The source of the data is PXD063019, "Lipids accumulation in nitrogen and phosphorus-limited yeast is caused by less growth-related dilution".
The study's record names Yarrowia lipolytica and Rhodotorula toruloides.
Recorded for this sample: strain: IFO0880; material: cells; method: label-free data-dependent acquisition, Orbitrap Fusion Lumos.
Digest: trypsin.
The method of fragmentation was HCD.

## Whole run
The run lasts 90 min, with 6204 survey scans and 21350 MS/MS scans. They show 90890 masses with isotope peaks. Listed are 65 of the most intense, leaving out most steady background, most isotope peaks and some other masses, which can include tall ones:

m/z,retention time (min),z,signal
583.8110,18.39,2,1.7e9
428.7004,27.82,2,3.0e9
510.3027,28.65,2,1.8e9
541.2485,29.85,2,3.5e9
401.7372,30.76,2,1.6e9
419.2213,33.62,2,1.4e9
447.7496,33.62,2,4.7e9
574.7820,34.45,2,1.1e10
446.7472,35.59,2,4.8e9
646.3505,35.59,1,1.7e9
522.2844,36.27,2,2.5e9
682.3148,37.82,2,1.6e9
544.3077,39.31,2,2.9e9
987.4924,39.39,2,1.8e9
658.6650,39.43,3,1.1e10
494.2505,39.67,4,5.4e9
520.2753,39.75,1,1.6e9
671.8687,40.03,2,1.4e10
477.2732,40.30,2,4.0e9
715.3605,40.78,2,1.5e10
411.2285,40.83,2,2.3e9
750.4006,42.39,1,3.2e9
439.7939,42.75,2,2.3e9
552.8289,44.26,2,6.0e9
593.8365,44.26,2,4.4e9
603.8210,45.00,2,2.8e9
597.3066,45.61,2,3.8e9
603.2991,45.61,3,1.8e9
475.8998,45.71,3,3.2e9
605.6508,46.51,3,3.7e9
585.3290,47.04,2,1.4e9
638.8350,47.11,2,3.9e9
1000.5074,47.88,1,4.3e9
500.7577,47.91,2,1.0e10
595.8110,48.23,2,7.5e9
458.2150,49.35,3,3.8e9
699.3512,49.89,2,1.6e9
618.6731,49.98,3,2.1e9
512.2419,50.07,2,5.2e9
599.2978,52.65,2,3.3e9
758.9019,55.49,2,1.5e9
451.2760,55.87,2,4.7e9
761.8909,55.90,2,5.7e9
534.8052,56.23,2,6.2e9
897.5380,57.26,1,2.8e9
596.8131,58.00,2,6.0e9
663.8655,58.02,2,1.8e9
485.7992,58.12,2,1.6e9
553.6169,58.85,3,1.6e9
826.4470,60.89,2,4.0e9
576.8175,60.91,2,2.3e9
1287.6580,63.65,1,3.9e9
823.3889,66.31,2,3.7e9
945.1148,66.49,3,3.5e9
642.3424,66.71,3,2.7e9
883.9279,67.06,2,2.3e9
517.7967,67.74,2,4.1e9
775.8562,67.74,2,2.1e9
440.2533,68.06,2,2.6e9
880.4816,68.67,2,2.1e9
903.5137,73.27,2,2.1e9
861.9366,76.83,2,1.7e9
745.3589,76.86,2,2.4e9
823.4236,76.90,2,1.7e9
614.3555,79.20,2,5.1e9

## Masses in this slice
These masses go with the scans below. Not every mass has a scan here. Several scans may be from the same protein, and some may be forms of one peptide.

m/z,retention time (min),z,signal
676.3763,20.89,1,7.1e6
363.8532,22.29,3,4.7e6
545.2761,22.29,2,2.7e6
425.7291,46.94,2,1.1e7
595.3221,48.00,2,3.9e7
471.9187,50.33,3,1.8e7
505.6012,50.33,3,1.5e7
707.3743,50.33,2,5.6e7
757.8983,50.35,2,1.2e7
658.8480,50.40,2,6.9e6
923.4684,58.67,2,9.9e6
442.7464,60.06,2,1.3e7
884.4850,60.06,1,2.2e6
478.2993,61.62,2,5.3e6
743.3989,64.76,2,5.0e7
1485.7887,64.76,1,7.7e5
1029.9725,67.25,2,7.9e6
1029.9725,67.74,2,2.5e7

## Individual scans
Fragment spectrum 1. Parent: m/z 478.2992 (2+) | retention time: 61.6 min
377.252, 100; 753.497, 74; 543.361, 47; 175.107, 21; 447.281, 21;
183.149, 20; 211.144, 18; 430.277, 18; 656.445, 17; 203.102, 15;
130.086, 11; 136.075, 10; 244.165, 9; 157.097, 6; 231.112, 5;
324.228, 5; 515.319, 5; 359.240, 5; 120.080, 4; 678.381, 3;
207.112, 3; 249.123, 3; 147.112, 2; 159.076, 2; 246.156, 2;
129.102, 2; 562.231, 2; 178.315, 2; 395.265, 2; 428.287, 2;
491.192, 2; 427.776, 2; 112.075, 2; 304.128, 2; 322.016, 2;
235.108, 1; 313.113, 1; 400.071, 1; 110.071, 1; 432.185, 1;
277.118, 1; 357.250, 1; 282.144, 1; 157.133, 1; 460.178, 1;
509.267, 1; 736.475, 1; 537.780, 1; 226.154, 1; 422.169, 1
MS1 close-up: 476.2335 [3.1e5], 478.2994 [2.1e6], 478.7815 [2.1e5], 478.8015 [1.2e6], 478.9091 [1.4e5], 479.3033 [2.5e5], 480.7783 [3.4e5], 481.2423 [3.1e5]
Match: TTPLLALAR, 99%
Peak labels:
m/z 377.252: y7++
m/z 753.497: y7
m/z 543.361: y5
m/z 175.107: a2
m/z 183.149: int PL-CO
m/z 211.144: int PL
m/z 430.277: y4
m/z 656.445: y6
m/z 203.102: b2
m/z 324.228: int PLL
m/z 359.240: y3
m/z 246.156: y2
m/z 395.265: int PLLA
m/z 427.776: y8++
m/z 282.144: b3-H2O
m/z 736.475: y7-NH3

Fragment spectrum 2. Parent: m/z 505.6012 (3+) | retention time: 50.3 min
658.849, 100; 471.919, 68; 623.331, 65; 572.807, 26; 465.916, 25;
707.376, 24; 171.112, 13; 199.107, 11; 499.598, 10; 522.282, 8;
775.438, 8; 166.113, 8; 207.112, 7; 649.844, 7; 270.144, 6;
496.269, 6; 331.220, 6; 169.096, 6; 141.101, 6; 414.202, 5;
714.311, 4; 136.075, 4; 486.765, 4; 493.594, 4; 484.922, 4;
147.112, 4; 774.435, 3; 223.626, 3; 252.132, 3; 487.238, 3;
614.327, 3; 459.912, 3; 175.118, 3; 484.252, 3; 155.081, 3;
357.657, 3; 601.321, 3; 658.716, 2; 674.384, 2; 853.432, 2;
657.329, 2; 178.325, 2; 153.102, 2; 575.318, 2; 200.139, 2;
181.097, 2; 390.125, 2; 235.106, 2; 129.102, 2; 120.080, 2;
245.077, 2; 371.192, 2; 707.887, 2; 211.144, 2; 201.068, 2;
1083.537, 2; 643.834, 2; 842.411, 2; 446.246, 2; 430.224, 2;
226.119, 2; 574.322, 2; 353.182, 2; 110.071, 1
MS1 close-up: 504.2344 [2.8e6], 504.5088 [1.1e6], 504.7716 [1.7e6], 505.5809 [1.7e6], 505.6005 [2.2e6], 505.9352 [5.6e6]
Match: TPATTALNALDDRR, 99%
Peak labels:
m/z 658.849: y12++
m/z 471.919: y13+++
m/z 623.331: y11++
m/z 572.807: y10++
m/z 707.376: y13++
m/z 171.112: a2
m/z 199.107: b2
m/z 499.598: p-H2O+++
m/z 522.282: y9++
m/z 166.113: y2++
m/z 649.844: y12-H2O++
m/z 270.144: b3
m/z 331.220: y2
m/z 169.096: int PA
m/z 141.101: int PA-CO
m/z 486.765: y8++
m/z 223.626: y3++
m/z 252.132: b3-H2O
m/z 614.327: y11-H2O++
m/z 175.118: y1
m/z 657.329: y5-NH3
m/z 181.097: b2-H2O
m/z 371.192: b4
m/z 842.411: y7-NH3
m/z 446.246: y3
m/z 430.224: y7++
m/z 353.182: b4-H2O

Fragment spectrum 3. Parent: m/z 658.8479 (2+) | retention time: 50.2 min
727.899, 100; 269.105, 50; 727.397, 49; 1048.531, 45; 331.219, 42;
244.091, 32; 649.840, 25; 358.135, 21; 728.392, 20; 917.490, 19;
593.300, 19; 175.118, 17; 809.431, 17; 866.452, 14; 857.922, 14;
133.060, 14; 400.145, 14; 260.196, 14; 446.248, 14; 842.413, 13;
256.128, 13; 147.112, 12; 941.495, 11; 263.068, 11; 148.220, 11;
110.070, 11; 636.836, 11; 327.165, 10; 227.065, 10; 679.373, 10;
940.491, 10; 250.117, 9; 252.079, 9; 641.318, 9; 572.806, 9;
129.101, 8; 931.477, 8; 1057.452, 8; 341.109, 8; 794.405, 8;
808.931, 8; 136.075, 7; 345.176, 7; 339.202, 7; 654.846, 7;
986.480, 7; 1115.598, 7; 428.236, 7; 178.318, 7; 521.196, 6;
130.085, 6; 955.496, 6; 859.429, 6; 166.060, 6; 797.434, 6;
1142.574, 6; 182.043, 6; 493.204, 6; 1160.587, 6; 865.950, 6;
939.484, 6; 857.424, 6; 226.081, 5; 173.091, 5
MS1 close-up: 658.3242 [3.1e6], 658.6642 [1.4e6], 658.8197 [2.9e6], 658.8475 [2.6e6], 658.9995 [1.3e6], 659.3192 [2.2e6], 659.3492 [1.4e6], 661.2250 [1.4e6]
Compared with scan 2, the neutral mass is about 198.10 Da lighter. The peaks in common include scan 2's y1, y2, y3 and y10++. Shifted by that mass: that scan's b4 to 173.091 (b2 here).
Match: ATTALNALDDRR, 99%
Peak labels:
m/z 331.219: y2
m/z 649.840: p-H2O++
m/z 175.118: y1
m/z 446.248: y3
m/z 842.413: y7-NH3
m/z 256.128: b3-H2O
m/z 327.165: b4-H2O
m/z 572.806: y10++
m/z 345.176: b4
m/z 986.480: b10
m/z 428.236: y3-H2O
m/z 955.496: y8-NH3
m/z 859.429: y7
m/z 1142.574: b11
m/z 173.091: b2

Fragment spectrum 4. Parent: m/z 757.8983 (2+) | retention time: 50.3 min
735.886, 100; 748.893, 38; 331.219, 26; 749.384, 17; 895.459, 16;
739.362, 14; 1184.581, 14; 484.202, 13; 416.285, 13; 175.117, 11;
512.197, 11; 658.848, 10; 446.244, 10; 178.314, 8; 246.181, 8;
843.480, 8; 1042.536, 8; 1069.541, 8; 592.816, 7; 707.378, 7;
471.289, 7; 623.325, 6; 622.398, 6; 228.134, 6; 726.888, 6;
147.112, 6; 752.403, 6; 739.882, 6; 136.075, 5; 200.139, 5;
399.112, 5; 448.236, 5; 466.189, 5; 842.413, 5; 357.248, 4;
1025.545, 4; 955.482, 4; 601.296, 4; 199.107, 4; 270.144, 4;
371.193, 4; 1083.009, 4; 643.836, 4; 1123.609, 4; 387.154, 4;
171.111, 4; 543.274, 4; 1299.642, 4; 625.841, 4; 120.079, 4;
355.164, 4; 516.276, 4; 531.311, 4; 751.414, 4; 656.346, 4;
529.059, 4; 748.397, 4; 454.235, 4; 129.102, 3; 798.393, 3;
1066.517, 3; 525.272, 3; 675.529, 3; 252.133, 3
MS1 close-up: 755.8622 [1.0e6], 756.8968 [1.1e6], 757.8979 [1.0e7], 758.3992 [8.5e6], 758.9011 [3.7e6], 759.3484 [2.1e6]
Same neutral mass as scan 2, at another charge and at about the same time. The peaks in common include scan 2's b3, b4, y1, y2, y3, y11++, y12++ and y13++.
Match: TPATTALNALDDRR, 99%
Peak labels:
m/z 748.893: p-H2O++
m/z 331.219: y2
m/z 749.384: p-NH3++
m/z 1184.581: b12
m/z 175.117: y1
m/z 658.848: y12++
m/z 446.244: y3
m/z 1069.541: b11
m/z 707.378: y13++
m/z 623.325: y11++
m/z 752.403: b8-H2O
m/z 842.413: y7-NH3
m/z 1025.545: y9-H2O
m/z 955.482: y8-NH3
m/z 199.107: b2
m/z 270.144: b3
m/z 371.193: b4
m/z 171.111: a2
m/z 543.274: b6
m/z 1299.642: y12-NH3
m/z 656.346: y5-H2O
m/z 454.235: b5-H2O
m/z 525.272: b6-H2O
m/z 252.133: b3-H2O

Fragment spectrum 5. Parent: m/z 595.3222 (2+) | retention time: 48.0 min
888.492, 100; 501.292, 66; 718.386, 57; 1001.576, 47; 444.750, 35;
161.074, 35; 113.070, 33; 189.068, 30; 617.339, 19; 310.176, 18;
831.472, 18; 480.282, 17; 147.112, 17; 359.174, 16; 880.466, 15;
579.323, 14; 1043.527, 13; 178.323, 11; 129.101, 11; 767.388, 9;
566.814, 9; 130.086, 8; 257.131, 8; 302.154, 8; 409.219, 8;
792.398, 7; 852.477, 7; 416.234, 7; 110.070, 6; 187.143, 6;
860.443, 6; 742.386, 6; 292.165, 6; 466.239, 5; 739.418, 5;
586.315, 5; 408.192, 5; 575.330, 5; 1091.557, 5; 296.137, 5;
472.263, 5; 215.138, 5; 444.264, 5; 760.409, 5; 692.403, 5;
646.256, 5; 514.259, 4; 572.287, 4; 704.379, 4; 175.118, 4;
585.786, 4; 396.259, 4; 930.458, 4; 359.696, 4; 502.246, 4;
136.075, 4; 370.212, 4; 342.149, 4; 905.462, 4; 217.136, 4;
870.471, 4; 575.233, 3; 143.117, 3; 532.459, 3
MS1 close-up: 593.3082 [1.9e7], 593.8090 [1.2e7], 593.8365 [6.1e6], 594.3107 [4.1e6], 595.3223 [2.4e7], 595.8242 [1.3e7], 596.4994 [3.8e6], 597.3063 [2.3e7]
Match: GMLGITHGIYK, 99%
Peak labels:
m/z 888.492: y8
m/z 501.292: y9++
m/z 718.386: y6
m/z 1001.576: y9
m/z 444.750: y8++
m/z 161.074: a2
m/z 189.068: b2
m/z 617.339: y5
m/z 310.176: y2
m/z 831.472: y7
m/z 480.282: y4
m/z 147.112: y1
m/z 359.174: b4
m/z 880.466: b9
m/z 1043.527: b10
m/z 129.101: y1-H2O
m/z 767.388: b8
m/z 566.814: y10++
m/z 130.086: y1-NH3
m/z 302.154: b3
m/z 409.219: int GITH
m/z 852.477: a9
m/z 416.234: y7++
m/z 110.070: immonium H
m/z 187.143: int IT-CO
m/z 292.165: y2-H2O
m/z 586.315: p-H2O++
m/z 296.137: int THG
m/z 472.263: b5
m/z 215.138: int IT
m/z 444.264: a5
m/z 359.696: y6++
m/z 136.075: immonium Y
m/z 870.471: y8-H2O

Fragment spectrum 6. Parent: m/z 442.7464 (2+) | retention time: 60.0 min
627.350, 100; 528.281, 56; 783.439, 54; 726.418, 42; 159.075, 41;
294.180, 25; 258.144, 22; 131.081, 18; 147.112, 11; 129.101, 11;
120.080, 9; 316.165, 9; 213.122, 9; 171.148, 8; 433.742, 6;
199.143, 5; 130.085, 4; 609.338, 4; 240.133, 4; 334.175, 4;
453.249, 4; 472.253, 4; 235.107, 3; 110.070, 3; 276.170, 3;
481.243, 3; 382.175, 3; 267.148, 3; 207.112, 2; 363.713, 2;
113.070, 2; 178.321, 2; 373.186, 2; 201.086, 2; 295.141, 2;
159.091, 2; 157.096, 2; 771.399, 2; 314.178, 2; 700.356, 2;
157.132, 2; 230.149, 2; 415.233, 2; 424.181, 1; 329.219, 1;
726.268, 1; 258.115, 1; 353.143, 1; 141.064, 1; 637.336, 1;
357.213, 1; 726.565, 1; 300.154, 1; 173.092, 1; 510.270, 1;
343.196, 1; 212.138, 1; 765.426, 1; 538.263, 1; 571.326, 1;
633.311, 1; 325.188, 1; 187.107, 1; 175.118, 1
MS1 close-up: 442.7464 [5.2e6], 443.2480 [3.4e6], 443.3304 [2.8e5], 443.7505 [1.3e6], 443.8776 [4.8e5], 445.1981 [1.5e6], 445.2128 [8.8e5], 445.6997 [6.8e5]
Match: TGVVSFFK, 99%
Peak labels:
m/z 627.350: y5
m/z 528.281: y4
m/z 783.439: y7
m/z 726.418: y6
m/z 159.075: b2
m/z 294.180: y2
m/z 258.144: b3
m/z 131.081: a2
m/z 147.112: y1
m/z 129.101: y1-H2O
m/z 120.080: immonium F
m/z 316.165: int VSF-H2O
m/z 171.148: int VV-CO
m/z 433.742: p-H2O++
m/z 199.143: int VV
m/z 130.085: y1-NH3
m/z 609.338: y5-H2O
m/z 240.133: b3-H2O
m/z 334.175: int VSF
m/z 235.107: int SF
m/z 276.170: y2-H2O
m/z 481.243: int VSFF
m/z 382.175: int SFF
m/z 267.148: int FF-CO
m/z 207.112: int SF-CO
m/z 363.713: y6++
m/z 295.141: int FF
m/z 157.096: int GV
m/z 314.178: y5++
m/z 230.149: a3
m/z 329.219: a4
m/z 141.064: b2-H2O
m/z 357.213: b4
m/z 510.270: y4-H2O
m/z 343.196: int GVVS
m/z 765.426: y7-H2O
m/z 187.107: int VS

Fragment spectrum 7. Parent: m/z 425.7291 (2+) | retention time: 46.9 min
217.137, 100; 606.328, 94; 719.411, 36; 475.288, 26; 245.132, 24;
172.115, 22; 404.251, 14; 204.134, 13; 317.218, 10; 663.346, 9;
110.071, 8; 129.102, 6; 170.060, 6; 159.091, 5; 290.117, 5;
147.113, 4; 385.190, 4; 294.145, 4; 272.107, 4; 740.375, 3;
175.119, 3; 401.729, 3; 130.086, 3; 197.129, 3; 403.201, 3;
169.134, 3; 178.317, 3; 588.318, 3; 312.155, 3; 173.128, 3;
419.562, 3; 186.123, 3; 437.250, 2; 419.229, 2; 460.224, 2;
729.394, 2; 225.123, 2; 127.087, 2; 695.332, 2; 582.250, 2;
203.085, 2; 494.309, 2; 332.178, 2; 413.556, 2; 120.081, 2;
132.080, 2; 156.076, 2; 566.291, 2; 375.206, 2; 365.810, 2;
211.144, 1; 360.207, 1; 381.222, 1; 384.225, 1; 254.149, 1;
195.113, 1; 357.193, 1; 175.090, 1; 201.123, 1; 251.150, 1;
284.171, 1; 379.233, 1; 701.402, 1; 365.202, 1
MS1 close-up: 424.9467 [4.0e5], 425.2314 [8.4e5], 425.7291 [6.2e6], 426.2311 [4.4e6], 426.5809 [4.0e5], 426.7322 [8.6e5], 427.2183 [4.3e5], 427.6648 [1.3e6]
Match: MLMASLGK, 99%
Peak labels:
m/z 217.137: a2
m/z 606.328: y6
m/z 719.411: y7
m/z 475.288: y5
m/z 245.132: b2
m/z 404.251: y4
m/z 204.134: y2
m/z 317.218: y3
m/z 129.102: y1-H2O
m/z 290.117: int MAS
m/z 147.113: y1
m/z 272.107: int MAS-H2O
m/z 130.086: y1-NH3
m/z 403.201: int LMAS
m/z 588.318: y6-H2O
m/z 173.128: int SL-CO
m/z 186.123: y2-H2O
m/z 203.085: int MA
m/z 360.207: y7++
m/z 175.090: int MA-CO
m/z 201.123: int SL
m/z 701.402: y7-H2O

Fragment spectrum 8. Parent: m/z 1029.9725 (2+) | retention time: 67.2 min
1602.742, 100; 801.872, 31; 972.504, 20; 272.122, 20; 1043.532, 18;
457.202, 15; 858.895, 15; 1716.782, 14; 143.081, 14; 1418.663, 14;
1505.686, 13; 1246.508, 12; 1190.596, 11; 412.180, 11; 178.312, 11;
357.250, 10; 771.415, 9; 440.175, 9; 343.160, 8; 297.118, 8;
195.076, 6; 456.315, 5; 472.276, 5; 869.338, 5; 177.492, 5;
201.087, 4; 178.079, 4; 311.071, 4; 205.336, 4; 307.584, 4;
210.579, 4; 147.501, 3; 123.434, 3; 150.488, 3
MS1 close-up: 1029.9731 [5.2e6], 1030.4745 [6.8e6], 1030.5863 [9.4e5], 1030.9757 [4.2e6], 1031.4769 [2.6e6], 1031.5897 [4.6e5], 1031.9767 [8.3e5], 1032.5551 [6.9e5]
Match: AAEANPSC(nem)FASNGLEDPIK, 99%
Peak labels:
m/z 1602.742: y14
m/z 801.872: y14++
m/z 972.504: y9
m/z 272.122: b3
m/z 1043.532: y10
m/z 457.202: b5
m/z 858.895: y15++
m/z 1716.782: y15
m/z 143.081: b2
m/z 1418.663: y12
m/z 1505.686: y13
m/z 1190.596: y11
m/z 412.180: int EANP
m/z 357.250: y3
m/z 771.415: y7
m/z 440.175: b5-NH3
m/z 343.160: b4
m/z 472.276: y4
m/z 869.338: b8
m/z 201.087: int AE

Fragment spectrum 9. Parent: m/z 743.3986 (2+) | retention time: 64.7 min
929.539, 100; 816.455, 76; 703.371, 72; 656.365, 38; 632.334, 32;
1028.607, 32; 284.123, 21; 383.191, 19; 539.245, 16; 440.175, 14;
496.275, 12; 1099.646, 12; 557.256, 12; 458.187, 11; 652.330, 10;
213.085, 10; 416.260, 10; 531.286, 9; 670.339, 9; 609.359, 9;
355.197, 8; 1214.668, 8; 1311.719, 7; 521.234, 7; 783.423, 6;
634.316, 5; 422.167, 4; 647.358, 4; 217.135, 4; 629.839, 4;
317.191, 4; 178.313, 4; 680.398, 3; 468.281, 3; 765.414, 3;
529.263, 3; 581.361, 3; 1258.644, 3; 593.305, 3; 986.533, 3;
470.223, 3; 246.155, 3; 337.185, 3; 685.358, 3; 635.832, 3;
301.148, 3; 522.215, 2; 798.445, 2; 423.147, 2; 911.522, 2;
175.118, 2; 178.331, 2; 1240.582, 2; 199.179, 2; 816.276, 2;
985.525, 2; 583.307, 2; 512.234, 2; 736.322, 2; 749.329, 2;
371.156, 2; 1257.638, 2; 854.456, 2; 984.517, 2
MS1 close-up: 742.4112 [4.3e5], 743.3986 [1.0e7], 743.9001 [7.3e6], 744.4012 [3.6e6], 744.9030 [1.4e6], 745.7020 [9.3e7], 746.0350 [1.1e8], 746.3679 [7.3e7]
Match: SSPDAVLLATDVAAR, 99%
Peak labels:
m/z 929.539: y9
m/z 816.455: y8
m/z 703.371: y7
m/z 656.365: y13++
m/z 632.334: y6
m/z 1028.607: y10
m/z 284.123: int PDA
m/z 383.191: int PDAV
m/z 539.245: b6-H2O
m/z 440.175: b5-H2O
m/z 496.275: int PDAVL
m/z 1099.646: y11
m/z 557.256: b6
m/z 458.187: b5
m/z 652.330: b7-H2O
m/z 213.085: int PD
m/z 416.260: y4
m/z 531.286: y5
m/z 670.339: b7
m/z 609.359: int PDAVLL
m/z 1214.668: y12
m/z 1311.719: y13
m/z 783.423: b8
m/z 647.358: y13-H2O++
m/z 317.191: y3
m/z 765.414: b8-H2O
m/z 529.263: a6
m/z 246.155: y2
m/z 685.358: y7-H2O
m/z 798.445: y8-H2O
m/z 911.522: y9-H2O
m/z 175.118: y1
m/z 371.156: int SPDA
m/z 854.456: b9

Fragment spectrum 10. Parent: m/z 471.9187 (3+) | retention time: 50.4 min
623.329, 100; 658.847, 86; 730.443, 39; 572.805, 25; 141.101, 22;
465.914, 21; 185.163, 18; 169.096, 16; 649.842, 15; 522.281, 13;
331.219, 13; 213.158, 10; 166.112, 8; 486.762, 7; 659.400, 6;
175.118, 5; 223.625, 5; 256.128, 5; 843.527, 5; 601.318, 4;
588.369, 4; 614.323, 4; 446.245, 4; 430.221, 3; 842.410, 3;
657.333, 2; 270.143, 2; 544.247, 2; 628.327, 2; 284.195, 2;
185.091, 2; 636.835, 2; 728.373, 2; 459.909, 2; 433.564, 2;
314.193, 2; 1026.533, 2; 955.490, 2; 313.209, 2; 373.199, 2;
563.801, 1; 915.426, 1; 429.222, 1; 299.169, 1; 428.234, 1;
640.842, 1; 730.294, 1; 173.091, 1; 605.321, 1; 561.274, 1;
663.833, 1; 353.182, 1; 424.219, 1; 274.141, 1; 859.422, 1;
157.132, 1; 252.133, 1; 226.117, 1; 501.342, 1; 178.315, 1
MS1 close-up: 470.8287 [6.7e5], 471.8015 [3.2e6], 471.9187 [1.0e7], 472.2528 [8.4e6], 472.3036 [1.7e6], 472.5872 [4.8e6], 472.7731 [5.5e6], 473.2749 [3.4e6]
Compared with scan 3, the neutral mass is about 97.05 Da heavier. Shared peaks include that scan's y1, y2, y3 and y10++. Shifted by that mass: scan 3's b2 to 270.143 (b3 here).
Match: PATTALNALDDRR, 99%
Peak labels:
m/z 623.329: y11++
m/z 658.847: y12++
m/z 572.805: y10++
m/z 141.101: a2
m/z 465.914: p-H2O+++
m/z 169.096: b2
m/z 649.842: y12-H2O++
m/z 522.281: y9++
m/z 331.219: y2
m/z 166.112: y2++
m/z 486.762: y8++
m/z 175.118: y1
m/z 223.625: y3++
m/z 256.128: int ATT-H2O
m/z 614.323: y11-H2O++
m/z 446.245: y3
m/z 430.221: y7++
m/z 842.410: y7-NH3
m/z 657.333: y5-NH3
m/z 270.143: b3
m/z 544.247: y4-NH3
m/z 728.373: y6-NH3
m/z 314.193: y2-NH3
m/z 1026.533: y9-NH3
m/z 955.490: y8-NH3
m/z 313.209: y2-H2O
m/z 373.199: y6++
m/z 563.801: y10-H2O++
m/z 429.222: y3-NH3
m/z 299.169: int ALN
m/z 428.234: y3-H2O
m/z 173.091: int AT
m/z 561.274: y4
m/z 353.182: b4-H2O
m/z 424.219: b5-H2O
m/z 274.141: int ATT
m/z 252.133: b3-H2O

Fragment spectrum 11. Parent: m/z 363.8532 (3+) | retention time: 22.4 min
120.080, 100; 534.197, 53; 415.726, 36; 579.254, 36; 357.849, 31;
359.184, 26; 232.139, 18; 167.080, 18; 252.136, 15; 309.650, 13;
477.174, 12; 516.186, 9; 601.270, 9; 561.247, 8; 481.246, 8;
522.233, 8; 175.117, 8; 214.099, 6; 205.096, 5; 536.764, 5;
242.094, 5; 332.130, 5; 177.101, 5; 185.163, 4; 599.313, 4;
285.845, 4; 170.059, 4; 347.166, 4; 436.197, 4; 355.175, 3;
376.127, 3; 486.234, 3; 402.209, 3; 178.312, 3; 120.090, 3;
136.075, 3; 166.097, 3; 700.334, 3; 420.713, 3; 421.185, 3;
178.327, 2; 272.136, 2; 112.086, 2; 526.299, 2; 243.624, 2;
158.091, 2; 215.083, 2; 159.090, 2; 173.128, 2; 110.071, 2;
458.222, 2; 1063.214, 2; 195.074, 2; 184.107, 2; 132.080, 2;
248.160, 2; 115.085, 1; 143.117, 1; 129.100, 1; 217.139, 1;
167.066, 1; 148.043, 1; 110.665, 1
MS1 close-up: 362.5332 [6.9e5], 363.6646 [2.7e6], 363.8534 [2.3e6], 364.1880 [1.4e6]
Match: QMLVDRDGR, 99%
Peak labels:
m/z 415.726: y7++
m/z 357.849: p-H2O+++
m/z 359.184: y6++
m/z 232.139: y2
m/z 252.136: y4++
m/z 309.650: y5++
m/z 601.270: y5-NH3
m/z 481.246: y8++
m/z 175.117: y1
m/z 242.094: b2-H2O
m/z 347.166: y3
m/z 355.175: b3-H2O
m/z 700.334: y6-NH3
m/z 112.086: immonium R-NH3
m/z 243.624: y4-NH3++
m/z 158.091: y1-NH3
m/z 458.222: b8++

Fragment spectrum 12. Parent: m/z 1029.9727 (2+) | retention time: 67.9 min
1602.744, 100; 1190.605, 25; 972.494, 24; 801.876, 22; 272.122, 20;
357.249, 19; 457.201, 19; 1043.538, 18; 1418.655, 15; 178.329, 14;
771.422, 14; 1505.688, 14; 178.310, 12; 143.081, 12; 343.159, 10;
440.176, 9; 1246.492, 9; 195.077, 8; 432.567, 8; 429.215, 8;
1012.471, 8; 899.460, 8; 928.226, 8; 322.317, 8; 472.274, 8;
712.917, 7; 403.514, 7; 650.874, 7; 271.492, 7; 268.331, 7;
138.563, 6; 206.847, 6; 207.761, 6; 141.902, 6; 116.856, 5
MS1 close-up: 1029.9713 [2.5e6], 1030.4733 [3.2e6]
The same precursor as scan 8. Shared peaks include that scan's y7, y9, y10, y11, y12, y13, y14 and y14++.
Match: AAEANPSC(nem)FASNGLEDPIK, 99%
Peak labels:
m/z 1602.744: y14
m/z 1190.605: y11
m/z 972.494: y9
m/z 801.876: y14++
m/z 272.122: b3
m/z 357.249: y3
m/z 457.201: b5
m/z 1043.538: y10
m/z 1418.655: y12
m/z 771.422: y7
m/z 1505.688: y13
m/z 143.081: b2
m/z 343.159: b4
m/z 440.176: b5-NH3
m/z 472.274: y4

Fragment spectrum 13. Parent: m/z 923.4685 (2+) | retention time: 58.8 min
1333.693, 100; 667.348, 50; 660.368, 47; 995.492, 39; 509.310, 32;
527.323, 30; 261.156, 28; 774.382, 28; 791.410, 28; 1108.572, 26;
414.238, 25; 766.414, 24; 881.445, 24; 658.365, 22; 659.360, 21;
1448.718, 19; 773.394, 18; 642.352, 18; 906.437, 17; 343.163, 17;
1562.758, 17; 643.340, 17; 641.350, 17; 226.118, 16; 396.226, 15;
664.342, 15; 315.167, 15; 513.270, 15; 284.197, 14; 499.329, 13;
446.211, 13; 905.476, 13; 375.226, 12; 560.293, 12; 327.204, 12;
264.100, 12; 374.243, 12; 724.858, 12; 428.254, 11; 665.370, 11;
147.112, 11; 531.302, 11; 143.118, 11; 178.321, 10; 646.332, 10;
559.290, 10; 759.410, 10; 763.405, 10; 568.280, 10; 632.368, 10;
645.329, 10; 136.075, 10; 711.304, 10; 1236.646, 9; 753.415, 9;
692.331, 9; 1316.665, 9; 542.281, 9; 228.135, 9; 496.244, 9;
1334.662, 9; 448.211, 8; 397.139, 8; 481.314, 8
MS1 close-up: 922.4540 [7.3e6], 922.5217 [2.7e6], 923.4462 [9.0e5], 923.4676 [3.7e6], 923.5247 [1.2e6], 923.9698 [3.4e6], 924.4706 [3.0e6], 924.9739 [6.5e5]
Match: GLINDPQLNN(deam)TYQINK, 98%
Peak labels:
m/z 1333.693: y11
m/z 667.348: y11++
m/z 995.492: y8
m/z 261.156: y2
m/z 1108.572: y9
m/z 766.414: y6
m/z 881.445: y7
m/z 1448.718: y12
m/z 343.163: int IND
m/z 1562.758: y13
m/z 513.270: b5
m/z 284.197: b3
m/z 374.243: y3
m/z 724.858: y12++
m/z 665.370: y5
m/z 147.112: y1
m/z 143.118: a2
m/z 568.280: int PQLNN(deam)
m/z 136.075: immonium Y
m/z 1236.646: y10
m/z 1316.665: y11-NH3
m/z 228.135: int IN
m/z 496.244: b5-NH3

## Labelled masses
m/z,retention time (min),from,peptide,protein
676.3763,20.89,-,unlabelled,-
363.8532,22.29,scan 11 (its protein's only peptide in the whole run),QMLVDRDGR,a variant or close relative of BY PROTMAP: gi|342319466|gb|EGU11414.1| DUF89 domain-containing protein [Rhodotorula glutinis ATCC 204091] (A0A0K3CNW3) (rests on one peptide)
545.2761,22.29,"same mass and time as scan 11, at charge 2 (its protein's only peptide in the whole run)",QMLVDRDGR,a variant or close relative of BY PROTMAP: gi|342319466|gb|EGU11414.1| DUF89 domain-containing protein [Rhodotorula glutinis ATCC 204091] (A0A0K3CNW3) (rests on one peptide)
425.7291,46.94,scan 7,MLMASLGK,ATP-dependent RNA helicase (A0A0K3CH85)
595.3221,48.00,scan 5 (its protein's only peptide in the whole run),GMLGITHGIYK,RHTO0S14e00518g1_1 (A0A061BB50) (rests on one peptide)
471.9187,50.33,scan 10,PATTALNALDDRR,3-deoxy-7-phosphoheptulonate synthase (A0A2T0AFG1)
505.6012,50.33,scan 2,TPATTALNALDDRR,3-deoxy-7-phosphoheptulonate synthase (A0A2T0AFG1)
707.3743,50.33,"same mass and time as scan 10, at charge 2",PATTALNALDDRR,3-deoxy-7-phosphoheptulonate synthase (A0A2T0AFG1)
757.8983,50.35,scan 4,TPATTALNALDDRR,3-deoxy-7-phosphoheptulonate synthase (A0A2T0AFG1)
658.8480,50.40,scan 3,ATTALNALDDRR,3-deoxy-7-phosphoheptulonate synthase (A0A2T0AFG1)
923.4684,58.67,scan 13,GLINDPQLNN(deam)TYQINK,3-deoxy-7-phosphoheptulonate synthase (A0A2T0AFG1)
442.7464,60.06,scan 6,TGVVSFFK,RHTO0S03e08328g1_1 (A0A061AL63)
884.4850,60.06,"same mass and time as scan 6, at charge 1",TGVVSFFK,RHTO0S03e08328g1_1 (A0A061AL63)
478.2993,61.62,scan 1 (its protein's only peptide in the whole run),TTPLLALAR,Amino acid transporter (A0A2S9ZY29) (rests on one peptide)
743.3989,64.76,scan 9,SSPDAVLLATDVAAR,ATP-dependent RNA helicase (A0A0K3CH85)
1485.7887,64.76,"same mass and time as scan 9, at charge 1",SSPDAVLLATDVAAR,ATP-dependent RNA helicase (A0A0K3CH85)
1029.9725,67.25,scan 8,AAEANPSC(nem)FASNGLEDPIK,RHTO0S03e08328g1_1 (A0A061AL63)
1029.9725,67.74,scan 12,AAEANPSC(nem)FASNGLEDPIK,RHTO0S03e08328g1_1 (A0A061AL63)

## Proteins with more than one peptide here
- Scans 2, 3, 4, 10 and 13: 4 peptides of 3-deoxy-7-phosphoheptulonate synthase (AAT19DRAFT_12155, A0A2T0AFG1). These scans cover residues 9-22 and 119-134 of its 409 residues.
- Scans 6, 8 and 12: 2 peptides of RHTO0S03e08328g1_1 (RHTO0S_03e08328g, A0A061AL63). These scans cover residues 129-136 and 373-391 of its 488 residues.
- Scans 7 and 9: 2 peptides of ATP-dependent RNA helicase (FGENESH: predicted gene_7.208, A0A0K3CH85). These scans cover residues 634-648 and 700-707 of its 871 residues.